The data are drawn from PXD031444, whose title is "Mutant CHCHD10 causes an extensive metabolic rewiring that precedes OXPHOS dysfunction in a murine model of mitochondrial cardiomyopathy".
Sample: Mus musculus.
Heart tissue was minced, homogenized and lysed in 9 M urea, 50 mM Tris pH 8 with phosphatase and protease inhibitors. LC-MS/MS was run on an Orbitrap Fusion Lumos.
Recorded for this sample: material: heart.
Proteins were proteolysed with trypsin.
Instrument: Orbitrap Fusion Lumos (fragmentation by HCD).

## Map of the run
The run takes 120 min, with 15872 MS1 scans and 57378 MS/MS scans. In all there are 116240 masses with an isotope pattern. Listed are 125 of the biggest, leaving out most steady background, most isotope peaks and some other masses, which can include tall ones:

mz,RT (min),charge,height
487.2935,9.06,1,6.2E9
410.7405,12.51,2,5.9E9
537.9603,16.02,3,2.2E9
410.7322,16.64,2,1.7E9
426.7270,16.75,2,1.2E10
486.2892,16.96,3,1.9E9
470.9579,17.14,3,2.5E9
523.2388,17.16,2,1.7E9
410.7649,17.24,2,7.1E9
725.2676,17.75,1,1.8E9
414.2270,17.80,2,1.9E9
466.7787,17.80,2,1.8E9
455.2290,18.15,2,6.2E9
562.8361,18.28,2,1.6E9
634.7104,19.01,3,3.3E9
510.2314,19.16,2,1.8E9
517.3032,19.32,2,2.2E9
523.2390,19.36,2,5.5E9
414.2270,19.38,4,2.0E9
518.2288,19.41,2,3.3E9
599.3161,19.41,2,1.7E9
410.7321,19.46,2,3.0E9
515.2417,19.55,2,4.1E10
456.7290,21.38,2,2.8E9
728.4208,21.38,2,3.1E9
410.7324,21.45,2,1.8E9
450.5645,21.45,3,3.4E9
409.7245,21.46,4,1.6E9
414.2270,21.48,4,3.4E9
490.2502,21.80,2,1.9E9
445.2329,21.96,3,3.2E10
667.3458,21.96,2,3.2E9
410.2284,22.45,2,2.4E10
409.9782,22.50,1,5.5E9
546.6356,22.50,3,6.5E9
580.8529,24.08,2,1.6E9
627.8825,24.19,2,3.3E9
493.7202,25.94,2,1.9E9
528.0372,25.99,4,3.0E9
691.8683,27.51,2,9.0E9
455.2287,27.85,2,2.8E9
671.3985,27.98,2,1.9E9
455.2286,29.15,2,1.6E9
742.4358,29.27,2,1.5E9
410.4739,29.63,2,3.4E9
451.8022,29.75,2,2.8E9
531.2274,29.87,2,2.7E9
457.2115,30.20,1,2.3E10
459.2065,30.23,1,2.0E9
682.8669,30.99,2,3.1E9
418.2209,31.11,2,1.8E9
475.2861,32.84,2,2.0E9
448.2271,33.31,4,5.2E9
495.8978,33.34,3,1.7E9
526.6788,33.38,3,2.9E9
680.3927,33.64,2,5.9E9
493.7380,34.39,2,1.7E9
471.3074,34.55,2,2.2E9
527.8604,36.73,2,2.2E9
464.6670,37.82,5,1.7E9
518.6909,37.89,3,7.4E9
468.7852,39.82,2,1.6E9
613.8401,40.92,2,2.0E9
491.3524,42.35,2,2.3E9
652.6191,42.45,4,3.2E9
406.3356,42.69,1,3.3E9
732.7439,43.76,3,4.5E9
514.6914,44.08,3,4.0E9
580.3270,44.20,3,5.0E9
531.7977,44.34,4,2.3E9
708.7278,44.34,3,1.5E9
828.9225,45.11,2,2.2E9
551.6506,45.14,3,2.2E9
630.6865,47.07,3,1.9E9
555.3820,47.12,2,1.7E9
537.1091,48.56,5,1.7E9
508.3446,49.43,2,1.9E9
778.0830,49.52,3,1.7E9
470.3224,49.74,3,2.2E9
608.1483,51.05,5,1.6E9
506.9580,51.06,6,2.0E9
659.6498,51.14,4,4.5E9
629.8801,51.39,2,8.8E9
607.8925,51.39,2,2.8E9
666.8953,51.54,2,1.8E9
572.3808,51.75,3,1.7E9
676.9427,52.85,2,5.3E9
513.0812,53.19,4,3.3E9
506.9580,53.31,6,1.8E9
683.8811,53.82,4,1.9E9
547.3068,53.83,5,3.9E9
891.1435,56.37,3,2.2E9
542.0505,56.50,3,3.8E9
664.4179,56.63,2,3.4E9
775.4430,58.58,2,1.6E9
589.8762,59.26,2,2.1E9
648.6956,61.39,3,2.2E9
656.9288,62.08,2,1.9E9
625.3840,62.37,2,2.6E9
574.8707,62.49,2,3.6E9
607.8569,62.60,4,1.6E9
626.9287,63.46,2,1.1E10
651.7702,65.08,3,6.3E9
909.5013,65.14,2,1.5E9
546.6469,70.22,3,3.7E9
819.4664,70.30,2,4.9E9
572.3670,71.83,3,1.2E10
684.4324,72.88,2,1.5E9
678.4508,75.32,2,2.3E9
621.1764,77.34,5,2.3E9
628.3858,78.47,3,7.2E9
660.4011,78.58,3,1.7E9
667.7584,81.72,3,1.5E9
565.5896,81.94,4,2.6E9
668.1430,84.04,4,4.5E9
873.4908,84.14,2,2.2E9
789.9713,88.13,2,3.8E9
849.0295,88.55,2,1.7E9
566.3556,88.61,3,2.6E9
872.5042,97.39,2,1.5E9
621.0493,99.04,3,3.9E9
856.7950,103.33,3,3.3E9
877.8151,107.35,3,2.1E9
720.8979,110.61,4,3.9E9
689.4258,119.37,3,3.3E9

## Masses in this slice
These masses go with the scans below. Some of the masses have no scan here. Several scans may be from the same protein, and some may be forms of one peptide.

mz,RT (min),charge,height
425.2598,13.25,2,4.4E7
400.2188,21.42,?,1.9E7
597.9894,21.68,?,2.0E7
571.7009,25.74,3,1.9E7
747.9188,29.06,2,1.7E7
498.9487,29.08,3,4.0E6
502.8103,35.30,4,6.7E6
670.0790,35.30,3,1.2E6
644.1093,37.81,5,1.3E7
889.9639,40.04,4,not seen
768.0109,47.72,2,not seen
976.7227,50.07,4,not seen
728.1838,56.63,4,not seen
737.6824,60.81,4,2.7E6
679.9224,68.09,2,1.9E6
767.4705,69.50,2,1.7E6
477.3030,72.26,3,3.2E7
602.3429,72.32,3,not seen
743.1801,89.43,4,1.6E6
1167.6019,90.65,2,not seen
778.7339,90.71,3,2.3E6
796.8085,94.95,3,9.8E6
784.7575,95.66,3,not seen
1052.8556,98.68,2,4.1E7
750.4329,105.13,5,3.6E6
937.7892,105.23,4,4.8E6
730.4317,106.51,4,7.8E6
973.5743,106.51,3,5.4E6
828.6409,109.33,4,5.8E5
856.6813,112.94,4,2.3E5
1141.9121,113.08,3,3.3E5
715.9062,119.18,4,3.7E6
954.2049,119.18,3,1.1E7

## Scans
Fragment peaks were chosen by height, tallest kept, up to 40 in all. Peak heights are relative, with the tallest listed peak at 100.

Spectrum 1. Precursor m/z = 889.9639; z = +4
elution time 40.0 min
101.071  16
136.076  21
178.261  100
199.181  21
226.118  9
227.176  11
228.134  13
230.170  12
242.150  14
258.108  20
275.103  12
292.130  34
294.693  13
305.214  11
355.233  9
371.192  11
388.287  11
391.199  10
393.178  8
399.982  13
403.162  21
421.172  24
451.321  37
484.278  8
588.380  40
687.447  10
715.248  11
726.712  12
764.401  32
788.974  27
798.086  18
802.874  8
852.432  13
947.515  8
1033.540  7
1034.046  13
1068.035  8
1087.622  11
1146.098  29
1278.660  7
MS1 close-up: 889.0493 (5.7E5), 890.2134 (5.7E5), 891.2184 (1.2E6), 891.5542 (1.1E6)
Putative peptide: ILQEYQVQYTPQGDSDDGK(tmtpro)GNQTVHK(tmtpro) - near certain, 99%
Peak assignments: 451.321 is y1, 588.380 is y2, 294.693 is y2 2+, 687.447 is y3, 1087.622 is y7, 788.974 is y9 2+, 947.515 is y12 2+, 1033.540 is y14 2+, 1146.098 is y16 2+, 764.401 is y16 3+, 798.086 is y17 3+, 852.432 is y18 3+, 227.176 is b2, 355.233 is b3, 484.278 is b4, 199.181 is a2, 226.118 is int(PQ), 228.134 is int(QV), 242.150 is int(LQ), 258.108 is int(QE), 292.130 is int(YQ), 371.192 is int(LQE), 391.199 is int(YQV), 393.178 is int(QYT), 403.162 is int(QEY-H2O), 421.172 is int(QEY), 101.071 is imm(Q), 136.076 is imm(Y), 305.214 is tag ion, 1034.046 is y14 2+ iso1

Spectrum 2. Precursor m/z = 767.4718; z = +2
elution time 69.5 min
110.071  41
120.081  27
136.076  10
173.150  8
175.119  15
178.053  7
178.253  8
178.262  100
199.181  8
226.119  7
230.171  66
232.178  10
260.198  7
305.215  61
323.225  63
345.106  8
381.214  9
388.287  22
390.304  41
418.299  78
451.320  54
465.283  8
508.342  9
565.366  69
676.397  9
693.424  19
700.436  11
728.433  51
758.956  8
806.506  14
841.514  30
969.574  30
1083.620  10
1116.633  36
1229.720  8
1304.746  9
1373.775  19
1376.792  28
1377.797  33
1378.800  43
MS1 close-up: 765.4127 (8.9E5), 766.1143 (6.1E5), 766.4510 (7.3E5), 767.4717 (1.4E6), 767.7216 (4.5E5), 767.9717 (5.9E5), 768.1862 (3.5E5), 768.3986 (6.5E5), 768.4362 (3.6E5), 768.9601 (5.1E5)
Putative peptide: (tmtpro)-IFYLQNK(tmtpro) - near certain, 99%
Peak assignments: 451.320 is y1, 693.424 is y3, 806.506 is y4, 1116.633 is y6, 418.299 is b1, 565.366 is b2, 728.433 is b3, 841.514 is b4, 969.574 is b5, 1083.620 is b6, 676.397 is y3-NH3, 390.304 is a1, 700.436 is a3, 758.956 is precursor-NH3 2+, 120.081 is imm(F), 136.076 is imm(Y), 305.215 is tag ion

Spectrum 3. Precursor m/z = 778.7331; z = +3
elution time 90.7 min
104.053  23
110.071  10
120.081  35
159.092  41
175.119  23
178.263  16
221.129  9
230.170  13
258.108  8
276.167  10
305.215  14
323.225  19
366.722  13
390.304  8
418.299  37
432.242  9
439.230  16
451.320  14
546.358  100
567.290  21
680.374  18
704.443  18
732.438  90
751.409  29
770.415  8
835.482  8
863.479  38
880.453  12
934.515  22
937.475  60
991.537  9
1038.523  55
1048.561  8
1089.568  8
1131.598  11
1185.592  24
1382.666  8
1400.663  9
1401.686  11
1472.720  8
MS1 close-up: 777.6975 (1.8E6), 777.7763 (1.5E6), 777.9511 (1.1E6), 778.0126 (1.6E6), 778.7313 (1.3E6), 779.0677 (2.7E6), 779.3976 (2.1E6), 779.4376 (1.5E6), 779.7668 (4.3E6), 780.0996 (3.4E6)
Putative peptide: (tmtpro)-LQWMAGGTFTGEALQYTR - near certain, 99%
Peak assignments: 175.119 is y1, 276.167 is y2, 439.230 is y3, 567.290 is y4, 680.374 is y5, 751.409 is y6, 880.453 is y7, 937.475 is y8, 1038.523 is y9, 1185.592 is y10, 418.299 is b1, 546.358 is b2, 732.438 is b3, 863.479 is b4, 934.515 is b5, 991.537 is b6, 1048.561 is b7, 1382.666 is y13-H2O, 1131.598 is b8-H2O, 390.304 is a1, 704.443 is a3, 835.482 is a4, 258.108 is int(GEA), 104.053 is imm(M), 120.081 is imm(F), 159.092 is imm(W), 305.215 is tag ion

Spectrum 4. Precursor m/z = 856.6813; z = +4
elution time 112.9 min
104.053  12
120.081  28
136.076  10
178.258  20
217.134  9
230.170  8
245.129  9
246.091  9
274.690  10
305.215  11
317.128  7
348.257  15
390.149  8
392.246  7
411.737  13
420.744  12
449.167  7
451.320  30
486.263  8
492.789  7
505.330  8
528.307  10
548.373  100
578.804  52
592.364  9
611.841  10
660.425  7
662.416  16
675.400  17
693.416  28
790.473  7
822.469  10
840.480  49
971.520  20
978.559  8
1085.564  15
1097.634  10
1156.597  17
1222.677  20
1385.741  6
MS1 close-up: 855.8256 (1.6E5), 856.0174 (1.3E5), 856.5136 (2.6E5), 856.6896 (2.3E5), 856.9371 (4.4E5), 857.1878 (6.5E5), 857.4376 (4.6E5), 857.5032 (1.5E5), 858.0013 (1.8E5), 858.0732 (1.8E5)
Putative peptide: (tmtpro)-SLSTFMNAMTASDYTIYPFSTQNPK(tmtpro) - near certain, 99%
Peak assignments: 451.320 is y1, 548.373 is y2, 274.690 is y2 2+, 662.416 is y3, 790.473 is y4, 978.559 is y6, 1222.677 is y8, 611.841 is y8 2+, 1385.741 is y9, 392.246 is b1, 505.330 is b2, 592.364 is b3, 693.416 is b4, 840.480 is b5, 971.520 is b6, 1085.564 is b7, 1156.597 is b8, 675.400 is b4-H2O, 822.469 is b5-H2O, 217.134 is int(PF-CO), 245.129 is int(PF), 246.091 is int(MN), 317.128 is int(MNA), 104.053 is imm(M), 120.081 is imm(F), 136.076 is imm(Y), 305.215 is tag ion

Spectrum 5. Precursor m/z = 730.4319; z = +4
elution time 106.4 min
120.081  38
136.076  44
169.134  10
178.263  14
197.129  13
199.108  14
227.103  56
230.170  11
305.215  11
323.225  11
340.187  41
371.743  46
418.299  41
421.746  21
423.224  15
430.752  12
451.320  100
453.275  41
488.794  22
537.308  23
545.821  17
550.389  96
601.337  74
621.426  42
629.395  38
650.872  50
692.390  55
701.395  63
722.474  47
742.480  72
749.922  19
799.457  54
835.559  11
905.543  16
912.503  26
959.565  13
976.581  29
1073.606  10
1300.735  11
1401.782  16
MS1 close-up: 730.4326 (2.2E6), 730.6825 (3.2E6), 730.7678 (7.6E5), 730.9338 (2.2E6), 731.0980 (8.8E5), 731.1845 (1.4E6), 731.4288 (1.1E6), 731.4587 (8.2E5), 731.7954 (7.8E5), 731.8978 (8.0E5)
Putative peptide: (tmtpro)-IHGFTVNQVTPVPELFLTAVK(tmtpro) - near certain, 99%
Peak assignments: 451.320 is y1, 550.389 is y2, 621.426 is y3, 722.474 is y4, 835.559 is y5, 418.299 is b1, 430.752 is b5 2+, 959.565 is b6, 1073.606 is b7, 537.308 is b7 2+, 601.337 is b8 2+, 1300.735 is b9, 650.872 is b9 2+, 1401.782 is b10, 701.395 is b10 2+, 749.922 is b11 2+, 799.457 is b12 2+, 912.503 is b14 2+, 421.746 is b5-H2O 2+, 692.390 is b10-H2O 2+, 169.134 is int(PV-CO), 197.129 is int(PV), 199.108 is int(TP), 227.103 is int(PE), 340.187 is int(PEL), 423.224 is int(PVPE), 120.081 is imm(F), 305.215 is tag ion

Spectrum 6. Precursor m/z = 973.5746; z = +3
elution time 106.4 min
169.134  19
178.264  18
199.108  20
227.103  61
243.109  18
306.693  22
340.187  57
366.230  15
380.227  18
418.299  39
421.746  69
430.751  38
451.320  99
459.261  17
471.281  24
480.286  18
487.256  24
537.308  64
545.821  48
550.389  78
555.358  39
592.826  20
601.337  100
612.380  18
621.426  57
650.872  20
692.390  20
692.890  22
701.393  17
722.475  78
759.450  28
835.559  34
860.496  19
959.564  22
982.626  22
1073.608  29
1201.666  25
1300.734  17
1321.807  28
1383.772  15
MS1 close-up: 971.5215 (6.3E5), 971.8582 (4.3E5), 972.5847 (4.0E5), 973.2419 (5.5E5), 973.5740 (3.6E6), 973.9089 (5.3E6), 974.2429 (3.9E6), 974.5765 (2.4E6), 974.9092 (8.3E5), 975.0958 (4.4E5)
Same neutral mass as scan 5, at another charge and at about the same time. Shared peaks include that scan's b9, b9 2+, b10 2+, y1, y2, y3, y4 and y5.
Putative peptide: (tmtpro)-IHGFTVNQVTPVPELFLTAVK(tmtpro) - near certain, 99%
Peak assignments: 451.320 is y1, 550.389 is y2, 621.426 is y3, 722.475 is y4, 835.559 is y5, 982.626 is y6, 1321.807 is y9, 418.299 is b1, 555.358 is b2, 612.380 is b3, 306.693 is b3 2+, 759.450 is b4, 380.227 is b4 2+, 860.496 is b5, 430.751 is b5 2+, 959.564 is b6, 480.286 is b6 2+, 1073.608 is b7, 537.308 is b7 2+, 1201.666 is b8, 601.337 is b8 2+, 1300.734 is b9, 650.872 is b9 2+, 701.393 is b10 2+, 421.746 is b5-H2O 2+, 471.281 is b6-H2O 2+, 592.826 is b8-NH3 2+, 1383.772 is b10-H2O, 692.390 is b10-H2O 2+, 199.108 is int(TP), 227.103 is int(PE), 243.109 is int(NQ), 340.187 is int(PEL), 487.256 is int(PELF), 692.890 is b10-H2O 2+ iso1

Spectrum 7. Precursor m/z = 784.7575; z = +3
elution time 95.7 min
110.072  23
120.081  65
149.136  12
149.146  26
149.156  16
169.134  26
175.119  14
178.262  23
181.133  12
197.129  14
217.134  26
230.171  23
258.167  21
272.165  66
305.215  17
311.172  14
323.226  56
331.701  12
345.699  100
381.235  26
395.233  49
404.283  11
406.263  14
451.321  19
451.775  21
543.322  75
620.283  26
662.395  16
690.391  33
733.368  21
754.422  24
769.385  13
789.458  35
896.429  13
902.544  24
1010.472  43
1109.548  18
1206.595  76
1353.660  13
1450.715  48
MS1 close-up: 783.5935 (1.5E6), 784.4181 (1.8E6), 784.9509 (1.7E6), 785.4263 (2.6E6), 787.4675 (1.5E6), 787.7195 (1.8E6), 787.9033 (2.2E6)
Putative peptide: (tmtpro)-THFVLPFPVNYIGEC(cam)VR - near certain, 99%
Peak assignments: 175.119 is y1, 620.283 is y5, 733.368 is y6, 896.429 is y7, 1010.472 is y8, 1109.548 is y9, 1206.595 is y10, 1353.660 is y11, 1450.715 is y12, 406.263 is b1, 543.322 is b2, 272.165 is b2 2+, 690.391 is b3, 345.699 is b3 2+, 789.458 is b4, 395.233 is b4 2+, 902.544 is b5, 451.775 is b5 2+, 662.395 is a3, 169.134 is int(PV-CO), 197.129 is int(PV), 311.172 is int(PVN), 110.072 is imm(H), 120.081 is imm(F), 305.215 is tag ion

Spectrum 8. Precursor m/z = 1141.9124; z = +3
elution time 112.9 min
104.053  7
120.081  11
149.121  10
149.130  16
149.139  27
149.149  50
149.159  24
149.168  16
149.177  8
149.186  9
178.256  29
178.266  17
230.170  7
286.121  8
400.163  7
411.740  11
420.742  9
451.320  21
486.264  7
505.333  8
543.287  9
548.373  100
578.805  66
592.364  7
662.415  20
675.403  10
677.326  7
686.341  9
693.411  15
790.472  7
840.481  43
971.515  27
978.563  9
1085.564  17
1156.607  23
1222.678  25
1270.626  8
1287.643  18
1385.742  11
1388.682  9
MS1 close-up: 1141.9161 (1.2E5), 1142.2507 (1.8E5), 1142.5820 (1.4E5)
Same neutral mass as scan 4, at another charge and at about the same time. Recurring here: that scan's b8, y1, y2, y3, y4, y6, y8 and y9.
Putative peptide: (tmtpro)-SLSTFMNAMTASDYTIYPFSTQNPK(tmtpro) - near certain, 99%
Peak assignments: 451.320 is y1, 548.373 is y2, 662.415 is y3, 790.472 is y4, 978.563 is y6, 1222.678 is y8, 1385.742 is y9, 505.333 is b2, 592.364 is b3, 693.411 is b4, 840.481 is b5, 971.515 is b6, 1085.564 is b7, 1156.607 is b8, 1287.643 is b9, 1388.682 is b10, 675.403 is b4-H2O, 1270.626 is b9-NH3, 104.053 is imm(M), 120.081 is imm(F)

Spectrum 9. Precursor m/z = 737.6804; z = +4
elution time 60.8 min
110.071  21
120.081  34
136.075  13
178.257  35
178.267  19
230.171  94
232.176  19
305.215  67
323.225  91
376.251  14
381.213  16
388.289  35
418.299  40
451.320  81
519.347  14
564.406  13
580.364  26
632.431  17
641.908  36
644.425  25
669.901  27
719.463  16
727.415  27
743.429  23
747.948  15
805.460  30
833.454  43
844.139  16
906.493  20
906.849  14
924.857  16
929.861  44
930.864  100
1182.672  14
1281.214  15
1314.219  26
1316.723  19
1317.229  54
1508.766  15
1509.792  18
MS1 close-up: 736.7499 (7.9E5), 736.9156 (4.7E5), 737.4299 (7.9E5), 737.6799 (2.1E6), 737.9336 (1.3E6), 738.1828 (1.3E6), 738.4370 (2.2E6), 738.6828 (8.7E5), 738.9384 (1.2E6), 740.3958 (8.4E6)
Putative peptide: (tmtpro)-LTLSMK(tmtpro)PDDK(tmtpro)YYEK(tmtpro) - near certain, 99%
Peak assignments: 451.320 is y1, 580.364 is y2, 743.429 is y3, 906.493 is y4, 669.901 is y5 2+, 727.415 is y6 2+, 833.454 is y8 2+, 844.139 is y13 3+, 418.299 is b1, 519.347 is b2, 632.431 is b3, 719.463 is b4, 641.908 is b6 2+, 747.948 is b8 2+, 805.460 is b9 2+, 136.075 is imm(Y), 305.215 is tag ion

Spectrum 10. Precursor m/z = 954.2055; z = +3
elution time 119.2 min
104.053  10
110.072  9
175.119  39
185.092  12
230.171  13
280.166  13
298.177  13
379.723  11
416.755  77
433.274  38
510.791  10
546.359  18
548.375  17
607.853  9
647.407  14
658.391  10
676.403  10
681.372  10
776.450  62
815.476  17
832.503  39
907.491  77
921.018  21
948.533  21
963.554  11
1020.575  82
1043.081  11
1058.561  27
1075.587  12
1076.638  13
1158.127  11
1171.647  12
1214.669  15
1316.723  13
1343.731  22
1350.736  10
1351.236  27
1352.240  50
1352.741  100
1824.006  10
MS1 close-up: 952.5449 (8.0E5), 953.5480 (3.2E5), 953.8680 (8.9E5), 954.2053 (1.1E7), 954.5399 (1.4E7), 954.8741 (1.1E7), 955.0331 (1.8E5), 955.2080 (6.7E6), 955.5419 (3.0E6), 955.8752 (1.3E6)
Putative peptide: (tmtpro)-QLTEMLPSILNQLGADSLTSLRR - very likely, 90%
Peak assignments: 175.119 is y1, 832.503 is y7, 416.755 is y7 2+, 1075.587 is y10, 1316.723 is y12, 921.018 is y17 2+, 1043.081 is y19 2+, 1158.127 is y21 2+, 1214.669 is y22 2+, 433.274 is b1, 546.359 is b2, 647.407 is b3, 776.450 is b4, 907.491 is b5, 1020.575 is b6, 815.476 is y7-NH3, 1058.561 is y10-NH3, 1171.647 is y11-NH3, 1824.006 is y17-NH3, 948.533 is precursor-NH3 3+, 185.092 is int(PS), 280.166 is int(LPS-H2O), 298.177 is int(LPS), 104.053 is imm(M)

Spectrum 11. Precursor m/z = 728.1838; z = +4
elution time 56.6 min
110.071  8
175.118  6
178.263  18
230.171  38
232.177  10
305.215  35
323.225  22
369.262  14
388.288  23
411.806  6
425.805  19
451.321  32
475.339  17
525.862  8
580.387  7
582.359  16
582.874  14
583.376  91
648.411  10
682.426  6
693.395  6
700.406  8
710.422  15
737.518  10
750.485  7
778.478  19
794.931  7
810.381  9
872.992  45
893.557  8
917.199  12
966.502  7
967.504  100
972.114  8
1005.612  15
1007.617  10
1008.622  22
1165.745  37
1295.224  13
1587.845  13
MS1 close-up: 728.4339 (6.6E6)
Putative peptide: (tmtpro)-K(tmtpro)LVTDPTFK(tmtpro)PC(cam)QMK(tmtpro) - near certain, 99%
Peak assignments: 451.321 is y1, 582.359 is y2, 710.422 is y3, 967.504 is y5, 700.406 is y6 2+, 872.992 is y9 2+, 737.518 is b1, 369.262 is b1 2+, 425.805 is b2 2+, 475.339 is b3 2+, 525.862 is b4 2+, 1165.745 is b5, 583.376 is b5 2+, 682.426 is b7 2+, 972.114 is b9 2+, 648.411 is b9 3+, 693.395 is y3-NH3, 778.478 is int(PTFK(tmtpro)), 305.215 is tag ion

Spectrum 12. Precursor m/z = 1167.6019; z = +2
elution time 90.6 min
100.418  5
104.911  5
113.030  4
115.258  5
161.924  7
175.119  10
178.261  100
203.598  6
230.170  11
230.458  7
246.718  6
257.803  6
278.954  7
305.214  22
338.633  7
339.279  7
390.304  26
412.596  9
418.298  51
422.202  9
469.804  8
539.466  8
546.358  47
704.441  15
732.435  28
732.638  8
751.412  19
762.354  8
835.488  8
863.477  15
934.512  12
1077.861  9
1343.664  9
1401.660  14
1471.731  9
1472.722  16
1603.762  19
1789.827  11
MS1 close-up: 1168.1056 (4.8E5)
Same neutral mass as scan 3, at another charge and at about the same time. The peaks in common include that scan's b1, b2, b3, b4, b5, y1 and y6.
Putative peptide: (tmtpro)-LQWMAGGTFTGEALQYTR - very likely, 90%
Peak assignments: 175.119 is y1, 751.412 is y6, 1343.664 is y12, 1471.731 is y14, 418.298 is b1, 546.358 is b2, 732.435 is b3, 863.477 is b4, 934.512 is b5, 422.202 is y3-NH3, 390.304 is a1, 704.441 is a3, 305.214 is tag ion

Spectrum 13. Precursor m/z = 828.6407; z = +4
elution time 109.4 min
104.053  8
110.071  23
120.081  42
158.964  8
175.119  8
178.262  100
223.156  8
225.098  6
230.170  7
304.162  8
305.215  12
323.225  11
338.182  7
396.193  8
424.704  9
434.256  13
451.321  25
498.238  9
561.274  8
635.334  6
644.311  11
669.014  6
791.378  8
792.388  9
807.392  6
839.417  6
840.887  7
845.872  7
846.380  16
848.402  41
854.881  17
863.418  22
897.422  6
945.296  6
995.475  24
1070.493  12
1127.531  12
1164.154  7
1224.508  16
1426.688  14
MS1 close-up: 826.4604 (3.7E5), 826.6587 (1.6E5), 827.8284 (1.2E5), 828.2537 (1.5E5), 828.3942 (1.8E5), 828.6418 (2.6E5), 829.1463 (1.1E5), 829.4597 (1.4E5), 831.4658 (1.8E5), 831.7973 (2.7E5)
Putative peptide: (tmtpro)-EGSGGGGGMDDIFSHIFGGGLFGFM(ox)GNQSR - very likely, 90%
Peak assignments: 175.119 is y1, 561.274 is y5, 434.256 is b1, 635.334 is b4, 863.418 is b8, 1224.508 is b11, 854.881 is b15 2+, 1070.493 is b20 2+, 644.311 is y6-CH4SO, 791.378 is y7-CH4SO, 848.402 is y8-CH4SO, 995.475 is y9-CH4SO, 1426.688 is y14-CH4SO, 845.872 is b15-H2O 2+, 338.182 is int(SHI), 104.053 is imm(M), 110.071 is imm(H), 120.081 is imm(F), 305.215 is tag ion

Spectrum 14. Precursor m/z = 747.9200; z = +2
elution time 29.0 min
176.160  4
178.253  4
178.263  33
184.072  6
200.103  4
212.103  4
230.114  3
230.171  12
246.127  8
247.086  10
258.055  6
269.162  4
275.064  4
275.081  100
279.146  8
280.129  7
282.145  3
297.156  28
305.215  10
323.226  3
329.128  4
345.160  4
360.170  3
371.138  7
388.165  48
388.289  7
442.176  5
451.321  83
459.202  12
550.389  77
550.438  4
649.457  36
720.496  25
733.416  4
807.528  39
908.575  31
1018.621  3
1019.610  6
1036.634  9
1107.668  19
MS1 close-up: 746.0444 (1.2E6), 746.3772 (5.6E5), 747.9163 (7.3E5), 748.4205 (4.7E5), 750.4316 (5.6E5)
Putative peptide: NC(cam)IAQTSAVVK(tmtpro) - near certain, 99%
Peak assignments: 451.321 is y1, 550.389 is y2, 649.457 is y3, 720.496 is y4, 807.528 is y5, 908.575 is y6, 1036.634 is y7, 1107.668 is y8, 275.081 is b2, 388.165 is b3, 459.202 is b4, 1018.621 is y7-H2O, 1019.610 is y7-NH3, 258.055 is b2-NH3, 371.138 is b3-NH3, 442.176 is b4-NH3, 247.086 is a2, 360.170 is a3, 200.103 is int(AQ), 212.103 is int(QT-H2O), 230.114 is int(QT), 345.160 is int(C(cam)IA), 305.215 is tag ion

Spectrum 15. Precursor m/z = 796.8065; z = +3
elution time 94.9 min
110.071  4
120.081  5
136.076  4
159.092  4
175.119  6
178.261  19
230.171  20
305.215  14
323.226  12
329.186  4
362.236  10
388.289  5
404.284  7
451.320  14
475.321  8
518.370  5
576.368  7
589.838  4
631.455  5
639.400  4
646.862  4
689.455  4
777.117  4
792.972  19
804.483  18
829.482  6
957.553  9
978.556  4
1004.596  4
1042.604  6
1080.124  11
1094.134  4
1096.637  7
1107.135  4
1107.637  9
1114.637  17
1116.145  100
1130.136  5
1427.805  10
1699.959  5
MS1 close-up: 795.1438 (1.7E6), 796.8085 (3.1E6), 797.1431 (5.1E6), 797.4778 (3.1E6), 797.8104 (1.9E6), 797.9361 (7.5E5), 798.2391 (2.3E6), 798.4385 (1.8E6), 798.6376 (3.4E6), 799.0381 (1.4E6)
Putative peptide: no peptide assigned

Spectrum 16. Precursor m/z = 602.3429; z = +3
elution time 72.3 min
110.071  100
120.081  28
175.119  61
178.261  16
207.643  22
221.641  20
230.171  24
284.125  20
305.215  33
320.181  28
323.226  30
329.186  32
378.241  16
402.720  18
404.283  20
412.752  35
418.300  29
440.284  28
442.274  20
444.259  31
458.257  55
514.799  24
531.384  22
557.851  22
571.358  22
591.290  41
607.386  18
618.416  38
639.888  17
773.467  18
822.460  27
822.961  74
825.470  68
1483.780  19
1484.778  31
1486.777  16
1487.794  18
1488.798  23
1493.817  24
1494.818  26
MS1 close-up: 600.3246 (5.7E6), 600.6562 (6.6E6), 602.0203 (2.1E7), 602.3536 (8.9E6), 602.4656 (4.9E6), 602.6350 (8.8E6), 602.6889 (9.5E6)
Putative peptide: (tmtpro)-LLSHC(cam)LLVTM(ox)AAR - near certain, 99%
Peak assignments: 175.119 is y1, 418.300 is b1, 531.384 is b2, 618.416 is b3, 378.241 is b4 2+, 458.257 is b5 2+, 514.799 is b6 2+, 110.071 is imm(H), 305.215 is tag ion

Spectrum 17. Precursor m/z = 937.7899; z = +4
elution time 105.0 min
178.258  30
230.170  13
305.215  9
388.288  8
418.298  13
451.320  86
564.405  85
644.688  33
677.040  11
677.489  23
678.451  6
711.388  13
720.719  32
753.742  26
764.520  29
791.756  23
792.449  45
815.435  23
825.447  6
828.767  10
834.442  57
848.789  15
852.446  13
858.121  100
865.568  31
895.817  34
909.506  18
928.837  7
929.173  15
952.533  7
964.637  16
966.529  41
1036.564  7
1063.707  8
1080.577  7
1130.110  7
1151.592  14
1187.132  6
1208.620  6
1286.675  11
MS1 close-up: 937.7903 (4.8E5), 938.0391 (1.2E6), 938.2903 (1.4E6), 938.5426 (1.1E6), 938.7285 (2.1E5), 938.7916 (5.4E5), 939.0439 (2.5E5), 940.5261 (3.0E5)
Putative peptide: (tmtpro)-LFLNEDDK(tmtpro)PHNPMVNAGAIVVTSLIK(tmtpro) - near certain, 99%
Peak assignments: 451.320 is y1, 564.405 is y2, 677.489 is y3, 764.520 is y4, 865.568 is y5, 964.637 is y6, 1063.707 is y7, 418.298 is b1, 678.451 is b3, 1036.564 is b6, 1151.592 is b7, 792.449 is b8 2+, 909.506 is b10 2+, 966.529 is b11 2+, 644.688 is b11 3+, 677.040 is b12 3+, 1080.577 is b13 2+, 720.719 is b13 3+, 1130.110 is b14 2+, 753.742 is b14 3+, 1187.132 is b15 2+, 791.756 is b15 3+, 815.435 is b16 3+, 834.442 is b17 3+, 1286.675 is b18 2+, 858.121 is b18 3+, 895.817 is b19 3+, 928.837 is b20 3+, 305.215 is tag ion, 929.173 is b20 3+ iso1

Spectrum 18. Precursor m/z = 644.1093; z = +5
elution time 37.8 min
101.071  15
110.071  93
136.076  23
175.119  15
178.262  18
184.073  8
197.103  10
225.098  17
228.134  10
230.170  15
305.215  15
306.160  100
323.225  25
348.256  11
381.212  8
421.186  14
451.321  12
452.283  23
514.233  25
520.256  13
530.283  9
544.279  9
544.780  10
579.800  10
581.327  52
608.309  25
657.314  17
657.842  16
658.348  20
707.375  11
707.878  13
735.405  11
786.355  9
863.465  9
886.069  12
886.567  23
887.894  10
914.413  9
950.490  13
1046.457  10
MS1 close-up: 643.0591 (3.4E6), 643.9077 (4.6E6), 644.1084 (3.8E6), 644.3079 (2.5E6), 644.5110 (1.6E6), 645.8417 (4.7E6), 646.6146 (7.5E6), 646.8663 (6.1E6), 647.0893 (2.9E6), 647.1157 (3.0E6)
Putative peptide: (tmtpro)-FEPGQSHAGVVQYSHNQMQEHVDMR selected as M+1 - very likely, 95%
Peak assignments: 175.119 is y1, 306.160 is y2, 421.186 is y3, 520.256 is y4, 657.314 is y5, 786.355 is y6, 914.413 is y7, 452.283 is b1, 581.327 is b2, 735.405 is b4, 863.465 is b5, 950.490 is b6, 544.279 is b7 2+, 579.800 is b8 2+, 608.309 is b9 2+, 657.842 is b10 2+, 707.375 is b11 2+, 197.103 is int(SH-CO), 225.098 is int(SH), 228.134 is int(VQ), 101.071 is imm(Q), 110.071 is imm(H), 136.076 is imm(Y), 305.215 is tag ion, 544.780 is b7 2+ iso1, 658.348 is b10 2+ iso1, 707.878 is b11 2+ iso1

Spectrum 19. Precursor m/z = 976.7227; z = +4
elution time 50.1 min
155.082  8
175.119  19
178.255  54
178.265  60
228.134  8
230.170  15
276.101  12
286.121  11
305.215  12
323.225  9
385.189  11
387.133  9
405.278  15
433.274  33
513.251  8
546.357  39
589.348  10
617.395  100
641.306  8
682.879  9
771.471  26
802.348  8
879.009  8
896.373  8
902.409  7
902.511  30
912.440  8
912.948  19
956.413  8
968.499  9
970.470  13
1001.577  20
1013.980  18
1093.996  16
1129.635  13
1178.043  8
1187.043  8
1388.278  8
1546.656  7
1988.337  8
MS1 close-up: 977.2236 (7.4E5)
Putative peptide: (tmtpro)-QLAPGMVQQM(ox)QSVC(cam)SDC(cam)NGEGEVINEK(tmtpro)DR - very likely, 90%
Peak assignments: 175.119 is y1, 589.348 is y7 2+, 912.440 is y13 2+, 433.274 is b1, 546.357 is b2, 617.395 is b3, 771.471 is b5, 902.511 is b6, 1001.577 is b7, 1129.635 is b8, 405.278 is a1, 155.082 is int(PG), 228.134 is int(VQ), 276.101 is int(QM(ox)), 286.121 is int(PGM), 385.189 is int(PGMV), 513.251 is int(PGMVQ), 641.306 is int(PGMVQQ), 305.215 is tag ion

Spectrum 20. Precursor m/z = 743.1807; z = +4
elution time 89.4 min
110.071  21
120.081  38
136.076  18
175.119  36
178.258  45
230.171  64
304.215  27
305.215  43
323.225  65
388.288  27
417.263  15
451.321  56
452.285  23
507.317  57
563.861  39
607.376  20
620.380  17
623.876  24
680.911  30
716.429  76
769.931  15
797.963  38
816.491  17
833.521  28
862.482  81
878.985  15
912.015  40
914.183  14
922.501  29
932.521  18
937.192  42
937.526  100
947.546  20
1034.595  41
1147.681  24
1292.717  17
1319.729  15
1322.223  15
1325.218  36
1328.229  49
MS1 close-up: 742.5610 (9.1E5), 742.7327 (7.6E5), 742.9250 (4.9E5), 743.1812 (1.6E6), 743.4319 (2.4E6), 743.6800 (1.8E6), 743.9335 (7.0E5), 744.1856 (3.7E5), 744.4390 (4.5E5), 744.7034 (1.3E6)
Putative peptide: (tmtpro)-FK(tmtpro)EISFAYEVLSNPEK(tmtpro)R - near certain, 99%
Peak assignments: 175.119 is y1, 304.215 is y2 2+, 833.521 is y4, 417.263 is y4 2+, 1034.595 is y6, 1147.681 is y7, 623.876 is y8 2+, 769.931 is y10 2+, 878.985 is y12 2+, 922.501 is y13 2+, 452.285 is b1, 507.317 is b3 2+, 563.861 is b4 2+, 607.376 is b5 2+, 680.911 is b6 2+, 716.429 is b7 2+, 797.963 is b8 2+, 862.482 is b9 2+, 912.015 is b10 2+, 816.491 is y4-NH3, 120.081 is imm(F), 136.076 is imm(Y), 305.215 is tag ion

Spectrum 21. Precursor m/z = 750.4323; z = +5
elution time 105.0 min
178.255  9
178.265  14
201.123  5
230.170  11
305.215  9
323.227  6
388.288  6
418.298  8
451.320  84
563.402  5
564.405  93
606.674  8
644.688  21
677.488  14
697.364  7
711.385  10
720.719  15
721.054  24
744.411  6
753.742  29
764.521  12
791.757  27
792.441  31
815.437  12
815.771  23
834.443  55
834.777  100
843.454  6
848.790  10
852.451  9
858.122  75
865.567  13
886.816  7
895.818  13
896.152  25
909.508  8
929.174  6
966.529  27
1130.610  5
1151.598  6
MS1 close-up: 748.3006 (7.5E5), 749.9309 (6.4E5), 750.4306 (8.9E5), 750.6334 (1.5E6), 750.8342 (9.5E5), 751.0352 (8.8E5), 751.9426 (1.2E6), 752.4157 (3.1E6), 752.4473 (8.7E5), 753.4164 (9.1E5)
The same neutral mass as scan 17, in a different charge state and at about the same time. The peaks in common include that scan's b17 3+, b18 3+, b19 3+, y1, y2, y3, y4 and y5.
Putative peptide: (tmtpro)-LFLNEDDK(tmtpro)PHNPMVNAGAIVVTSLIK(tmtpro) - near certain, 99%
Peak assignments: 451.320 is y1, 564.405 is y2, 677.488 is y3, 764.521 is y4, 865.567 is y5, 418.298 is b1, 1151.598 is b7, 909.508 is b10 2+, 606.674 is b10 3+, 966.529 is b11 2+, 644.688 is b11 3+, 720.719 is b13 3+, 753.742 is b14 3+, 791.757 is b15 3+, 815.437 is b16 3+, 834.443 is b17 3+, 858.122 is b18 3+, 895.818 is b19 3+, 201.123 is int(VT), 305.215 is tag ion, 721.054 is b13 3+ iso1, 815.771 is b16 3+ iso1, 834.777 is b17 3+ iso1, 896.152 is b19 3+ iso1

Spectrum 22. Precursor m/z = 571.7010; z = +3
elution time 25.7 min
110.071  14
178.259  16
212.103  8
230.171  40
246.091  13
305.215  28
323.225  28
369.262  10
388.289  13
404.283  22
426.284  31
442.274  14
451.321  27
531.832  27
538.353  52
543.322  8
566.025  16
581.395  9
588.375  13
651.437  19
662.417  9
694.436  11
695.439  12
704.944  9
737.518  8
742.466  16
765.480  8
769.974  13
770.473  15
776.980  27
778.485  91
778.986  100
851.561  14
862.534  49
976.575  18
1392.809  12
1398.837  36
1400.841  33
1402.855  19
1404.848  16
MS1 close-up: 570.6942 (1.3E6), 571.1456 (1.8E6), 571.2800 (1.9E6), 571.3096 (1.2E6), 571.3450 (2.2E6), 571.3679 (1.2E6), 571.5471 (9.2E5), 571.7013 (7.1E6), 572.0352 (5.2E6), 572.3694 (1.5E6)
Putative peptide: (tmtpro)-K(tmtpro)NPNLSK(tmtpro) - near certain, 99%
Peak assignments: 451.321 is y1, 538.353 is y2, 651.437 is y3, 765.480 is y4, 862.534 is y5, 976.575 is y6, 737.518 is b1, 369.262 is b1 2+, 851.561 is b2, 426.284 is b2 2+, 531.832 is b4 2+, 588.375 is b5 2+, 566.025 is precursor-NH3 3+, 305.215 is tag ion

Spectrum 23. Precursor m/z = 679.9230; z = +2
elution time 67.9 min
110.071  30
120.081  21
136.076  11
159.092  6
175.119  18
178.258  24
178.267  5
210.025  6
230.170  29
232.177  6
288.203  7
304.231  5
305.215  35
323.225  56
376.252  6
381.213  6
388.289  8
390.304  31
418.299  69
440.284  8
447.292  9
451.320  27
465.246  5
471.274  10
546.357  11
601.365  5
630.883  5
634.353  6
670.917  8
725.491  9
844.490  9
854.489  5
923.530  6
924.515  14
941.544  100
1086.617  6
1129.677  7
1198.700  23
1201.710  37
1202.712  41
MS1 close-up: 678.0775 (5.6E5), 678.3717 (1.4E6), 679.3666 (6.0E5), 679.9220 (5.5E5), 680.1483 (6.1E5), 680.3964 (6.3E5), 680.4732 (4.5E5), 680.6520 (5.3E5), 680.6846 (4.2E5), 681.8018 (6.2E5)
Putative peptide: (tmtpro)-LPPILTSASR - very likely, 90%
Peak assignments: 175.119 is y1, 634.353 is y6, 844.490 is y8, 941.544 is y9, 471.274 is y9 2+, 418.299 is b1, 725.491 is b4, 923.530 is y9-H2O, 924.515 is y9-NH3, 390.304 is a1, 670.917 is precursor-H2O 2+, 305.215 is tag ion

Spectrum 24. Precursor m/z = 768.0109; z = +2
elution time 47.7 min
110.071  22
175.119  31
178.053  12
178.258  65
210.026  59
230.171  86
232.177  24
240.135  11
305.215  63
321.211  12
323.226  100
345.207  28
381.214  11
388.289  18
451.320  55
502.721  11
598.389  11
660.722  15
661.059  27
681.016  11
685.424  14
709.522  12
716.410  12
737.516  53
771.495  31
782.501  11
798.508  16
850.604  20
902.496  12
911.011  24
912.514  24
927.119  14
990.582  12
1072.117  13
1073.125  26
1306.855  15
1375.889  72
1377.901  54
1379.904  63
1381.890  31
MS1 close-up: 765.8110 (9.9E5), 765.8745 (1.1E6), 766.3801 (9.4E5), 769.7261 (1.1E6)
Putative peptide: (tmtpro)-K(tmtpro)ISPVRAR - toss-up, 45%
Peak assignments: 175.119 is y1, 598.389 is y5, 685.424 is y6, 798.508 is y7, 737.516 is b1, 850.604 is b2, 709.522 is a1, 305.215 is tag ion

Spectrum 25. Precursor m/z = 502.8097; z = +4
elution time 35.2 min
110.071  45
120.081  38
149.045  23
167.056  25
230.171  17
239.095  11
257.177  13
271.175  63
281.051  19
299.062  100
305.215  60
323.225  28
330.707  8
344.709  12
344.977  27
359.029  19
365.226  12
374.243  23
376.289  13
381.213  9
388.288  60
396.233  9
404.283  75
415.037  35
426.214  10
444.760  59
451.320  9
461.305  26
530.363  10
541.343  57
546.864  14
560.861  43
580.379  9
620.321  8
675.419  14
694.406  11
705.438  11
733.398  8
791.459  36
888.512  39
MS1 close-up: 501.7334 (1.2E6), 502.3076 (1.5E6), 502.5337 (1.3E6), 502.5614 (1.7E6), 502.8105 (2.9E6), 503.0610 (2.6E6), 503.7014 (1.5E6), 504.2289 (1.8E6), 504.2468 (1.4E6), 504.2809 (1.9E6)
Putative peptide: (tmtpro)-VHFK(tmtpro)PPK(tmtpro)NE - near certain, 99%
Peak assignments: 694.406 is y3, 791.459 is y4, 396.233 is y4 2+, 888.512 is y5, 444.760 is y5 2+, 404.283 is b1, 541.343 is b2, 271.175 is b2 2+, 344.709 is b3 2+, 560.861 is b4 2+, 374.243 is b4 3+, 376.289 is a1, 530.363 is int(K(tmtpro)P), 580.379 is int(FK(tmtpro)), 110.071 is imm(H), 120.081 is imm(F), 305.215 is tag ion

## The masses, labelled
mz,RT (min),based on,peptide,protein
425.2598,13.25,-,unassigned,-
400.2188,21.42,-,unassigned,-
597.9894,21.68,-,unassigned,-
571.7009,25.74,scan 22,(tmtpro)-K(tmtpro)NPNLSK(tmtpro),Psmd8
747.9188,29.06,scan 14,NC(cam)IAQTSAVVK(tmtpro),Mix23
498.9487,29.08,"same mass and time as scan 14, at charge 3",NC(cam)IAQTSAVVK(tmtpro),Mix23
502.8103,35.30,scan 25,(tmtpro)-VHFK(tmtpro)PPK(tmtpro)NE,Mix23
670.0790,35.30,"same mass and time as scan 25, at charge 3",(tmtpro)-VHFK(tmtpro)PPK(tmtpro)NE,Mix23
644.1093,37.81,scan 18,(tmtpro)-FEPGQSHAGVVQYSHNQMQEHVDMR selected as M+1,Col6a1
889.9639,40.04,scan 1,ILQEYQVQYTPQGDSDDGK(tmtpro)GNQTVHK(tmtpro),Gls
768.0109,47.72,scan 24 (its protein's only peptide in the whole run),(tmtpro)-K(tmtpro)ISPVRAR (only a guess),"LysM domain-containing protein (Q3U1T5), if the peptide is right (rests on one peptide)"
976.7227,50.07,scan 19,(tmtpro)-QLAPGMVQQM(ox)QSVC(cam)SDC(cam)NGEGEVINEK(tmtpro)DR,Dnaja2
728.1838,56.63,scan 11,(tmtpro)-K(tmtpro)LVTDPTFK(tmtpro)PC(cam)QMK(tmtpro),Pitrm1
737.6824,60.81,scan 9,(tmtpro)-LTLSMK(tmtpro)PDDK(tmtpro)YYEK(tmtpro),Pitrm1
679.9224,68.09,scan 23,(tmtpro)-LPPILTSASR,Coasy
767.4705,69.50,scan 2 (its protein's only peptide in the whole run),(tmtpro)-IFYLQNK(tmtpro),Slc14a1 (rests on one peptide)
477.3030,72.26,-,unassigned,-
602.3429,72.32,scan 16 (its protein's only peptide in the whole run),(tmtpro)-LLSHC(cam)LLVTM(ox)AAR,Hbz (or a close relative) (rests on one peptide)
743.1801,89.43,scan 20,(tmtpro)-FK(tmtpro)EISFAYEVLSNPEK(tmtpro)R,Dnaja2
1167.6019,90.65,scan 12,(tmtpro)-LQWMAGGTFTGEALQYTR,Col6a1
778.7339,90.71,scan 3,(tmtpro)-LQWMAGGTFTGEALQYTR,Col6a1
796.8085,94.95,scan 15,unassigned,-
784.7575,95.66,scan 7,(tmtpro)-THFVLPFPVNYIGEC(cam)VR,Pitrm1
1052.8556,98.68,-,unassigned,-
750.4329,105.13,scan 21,(tmtpro)-LFLNEDDK(tmtpro)PHNPMVNAGAIVVTSLIK(tmtpro),Gls
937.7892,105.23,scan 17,(tmtpro)-LFLNEDDK(tmtpro)PHNPMVNAGAIVVTSLIK(tmtpro),Gls
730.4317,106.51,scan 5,(tmtpro)-IHGFTVNQVTPVPELFLTAVK(tmtpro),Pitrm1
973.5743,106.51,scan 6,(tmtpro)-IHGFTVNQVTPVPELFLTAVK(tmtpro),Pitrm1
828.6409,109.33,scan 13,(tmtpro)-EGSGGGGGMDDIFSHIFGGGLFGFM(ox)GNQSR,Dnaja2
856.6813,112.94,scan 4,(tmtpro)-SLSTFMNAMTASDYTIYPFSTQNPK(tmtpro),Pitrm1
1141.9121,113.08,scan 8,(tmtpro)-SLSTFMNAMTASDYTIYPFSTQNPK(tmtpro),Pitrm1
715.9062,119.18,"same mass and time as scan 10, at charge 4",(tmtpro)-QLTEMLPSILNQLGADSLTSLRR,Btf3
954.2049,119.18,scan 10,(tmtpro)-QLTEMLPSILNQLGADSLTSLRR,Btf3

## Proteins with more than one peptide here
- Scans 1, 17 and 21: 2 peptides of Glutaminase kidney isoform, mitochondrial (Gls, D3Z7P3). These scans cover residues 326-351 and 643-668 of its 674 residues.
- Scans 3, 12 and 18: 2 peptides of Collagen alpha-1(VI) chain (Col6a1, Q04857). These scans cover residues 652-676 and 693-710 of its 1025 residues.
- Scans 4, 5, 6, 7, 8, 9 and 11: 5 peptides of Presequence protease, mitochondrial (Pitrm1, Q8K411). These scans cover residues 46-66, 130-154, 500-513 and 840-870 of its 1036 residues.
- Scans 13, 19 and 20: 3 peptides of DnaJ homolog subfamily A member 2 (Dnaja2, Q9QYJ0). These scans cover residues 47-63, 76-105 and 173-201 of its 412 residues.
- Scans 14 and 25: 2 peptides of Protein MIX23 (Mix23, Q8R3Q6). These scans cover residues 73-83 and 136-144 of its 144 residues.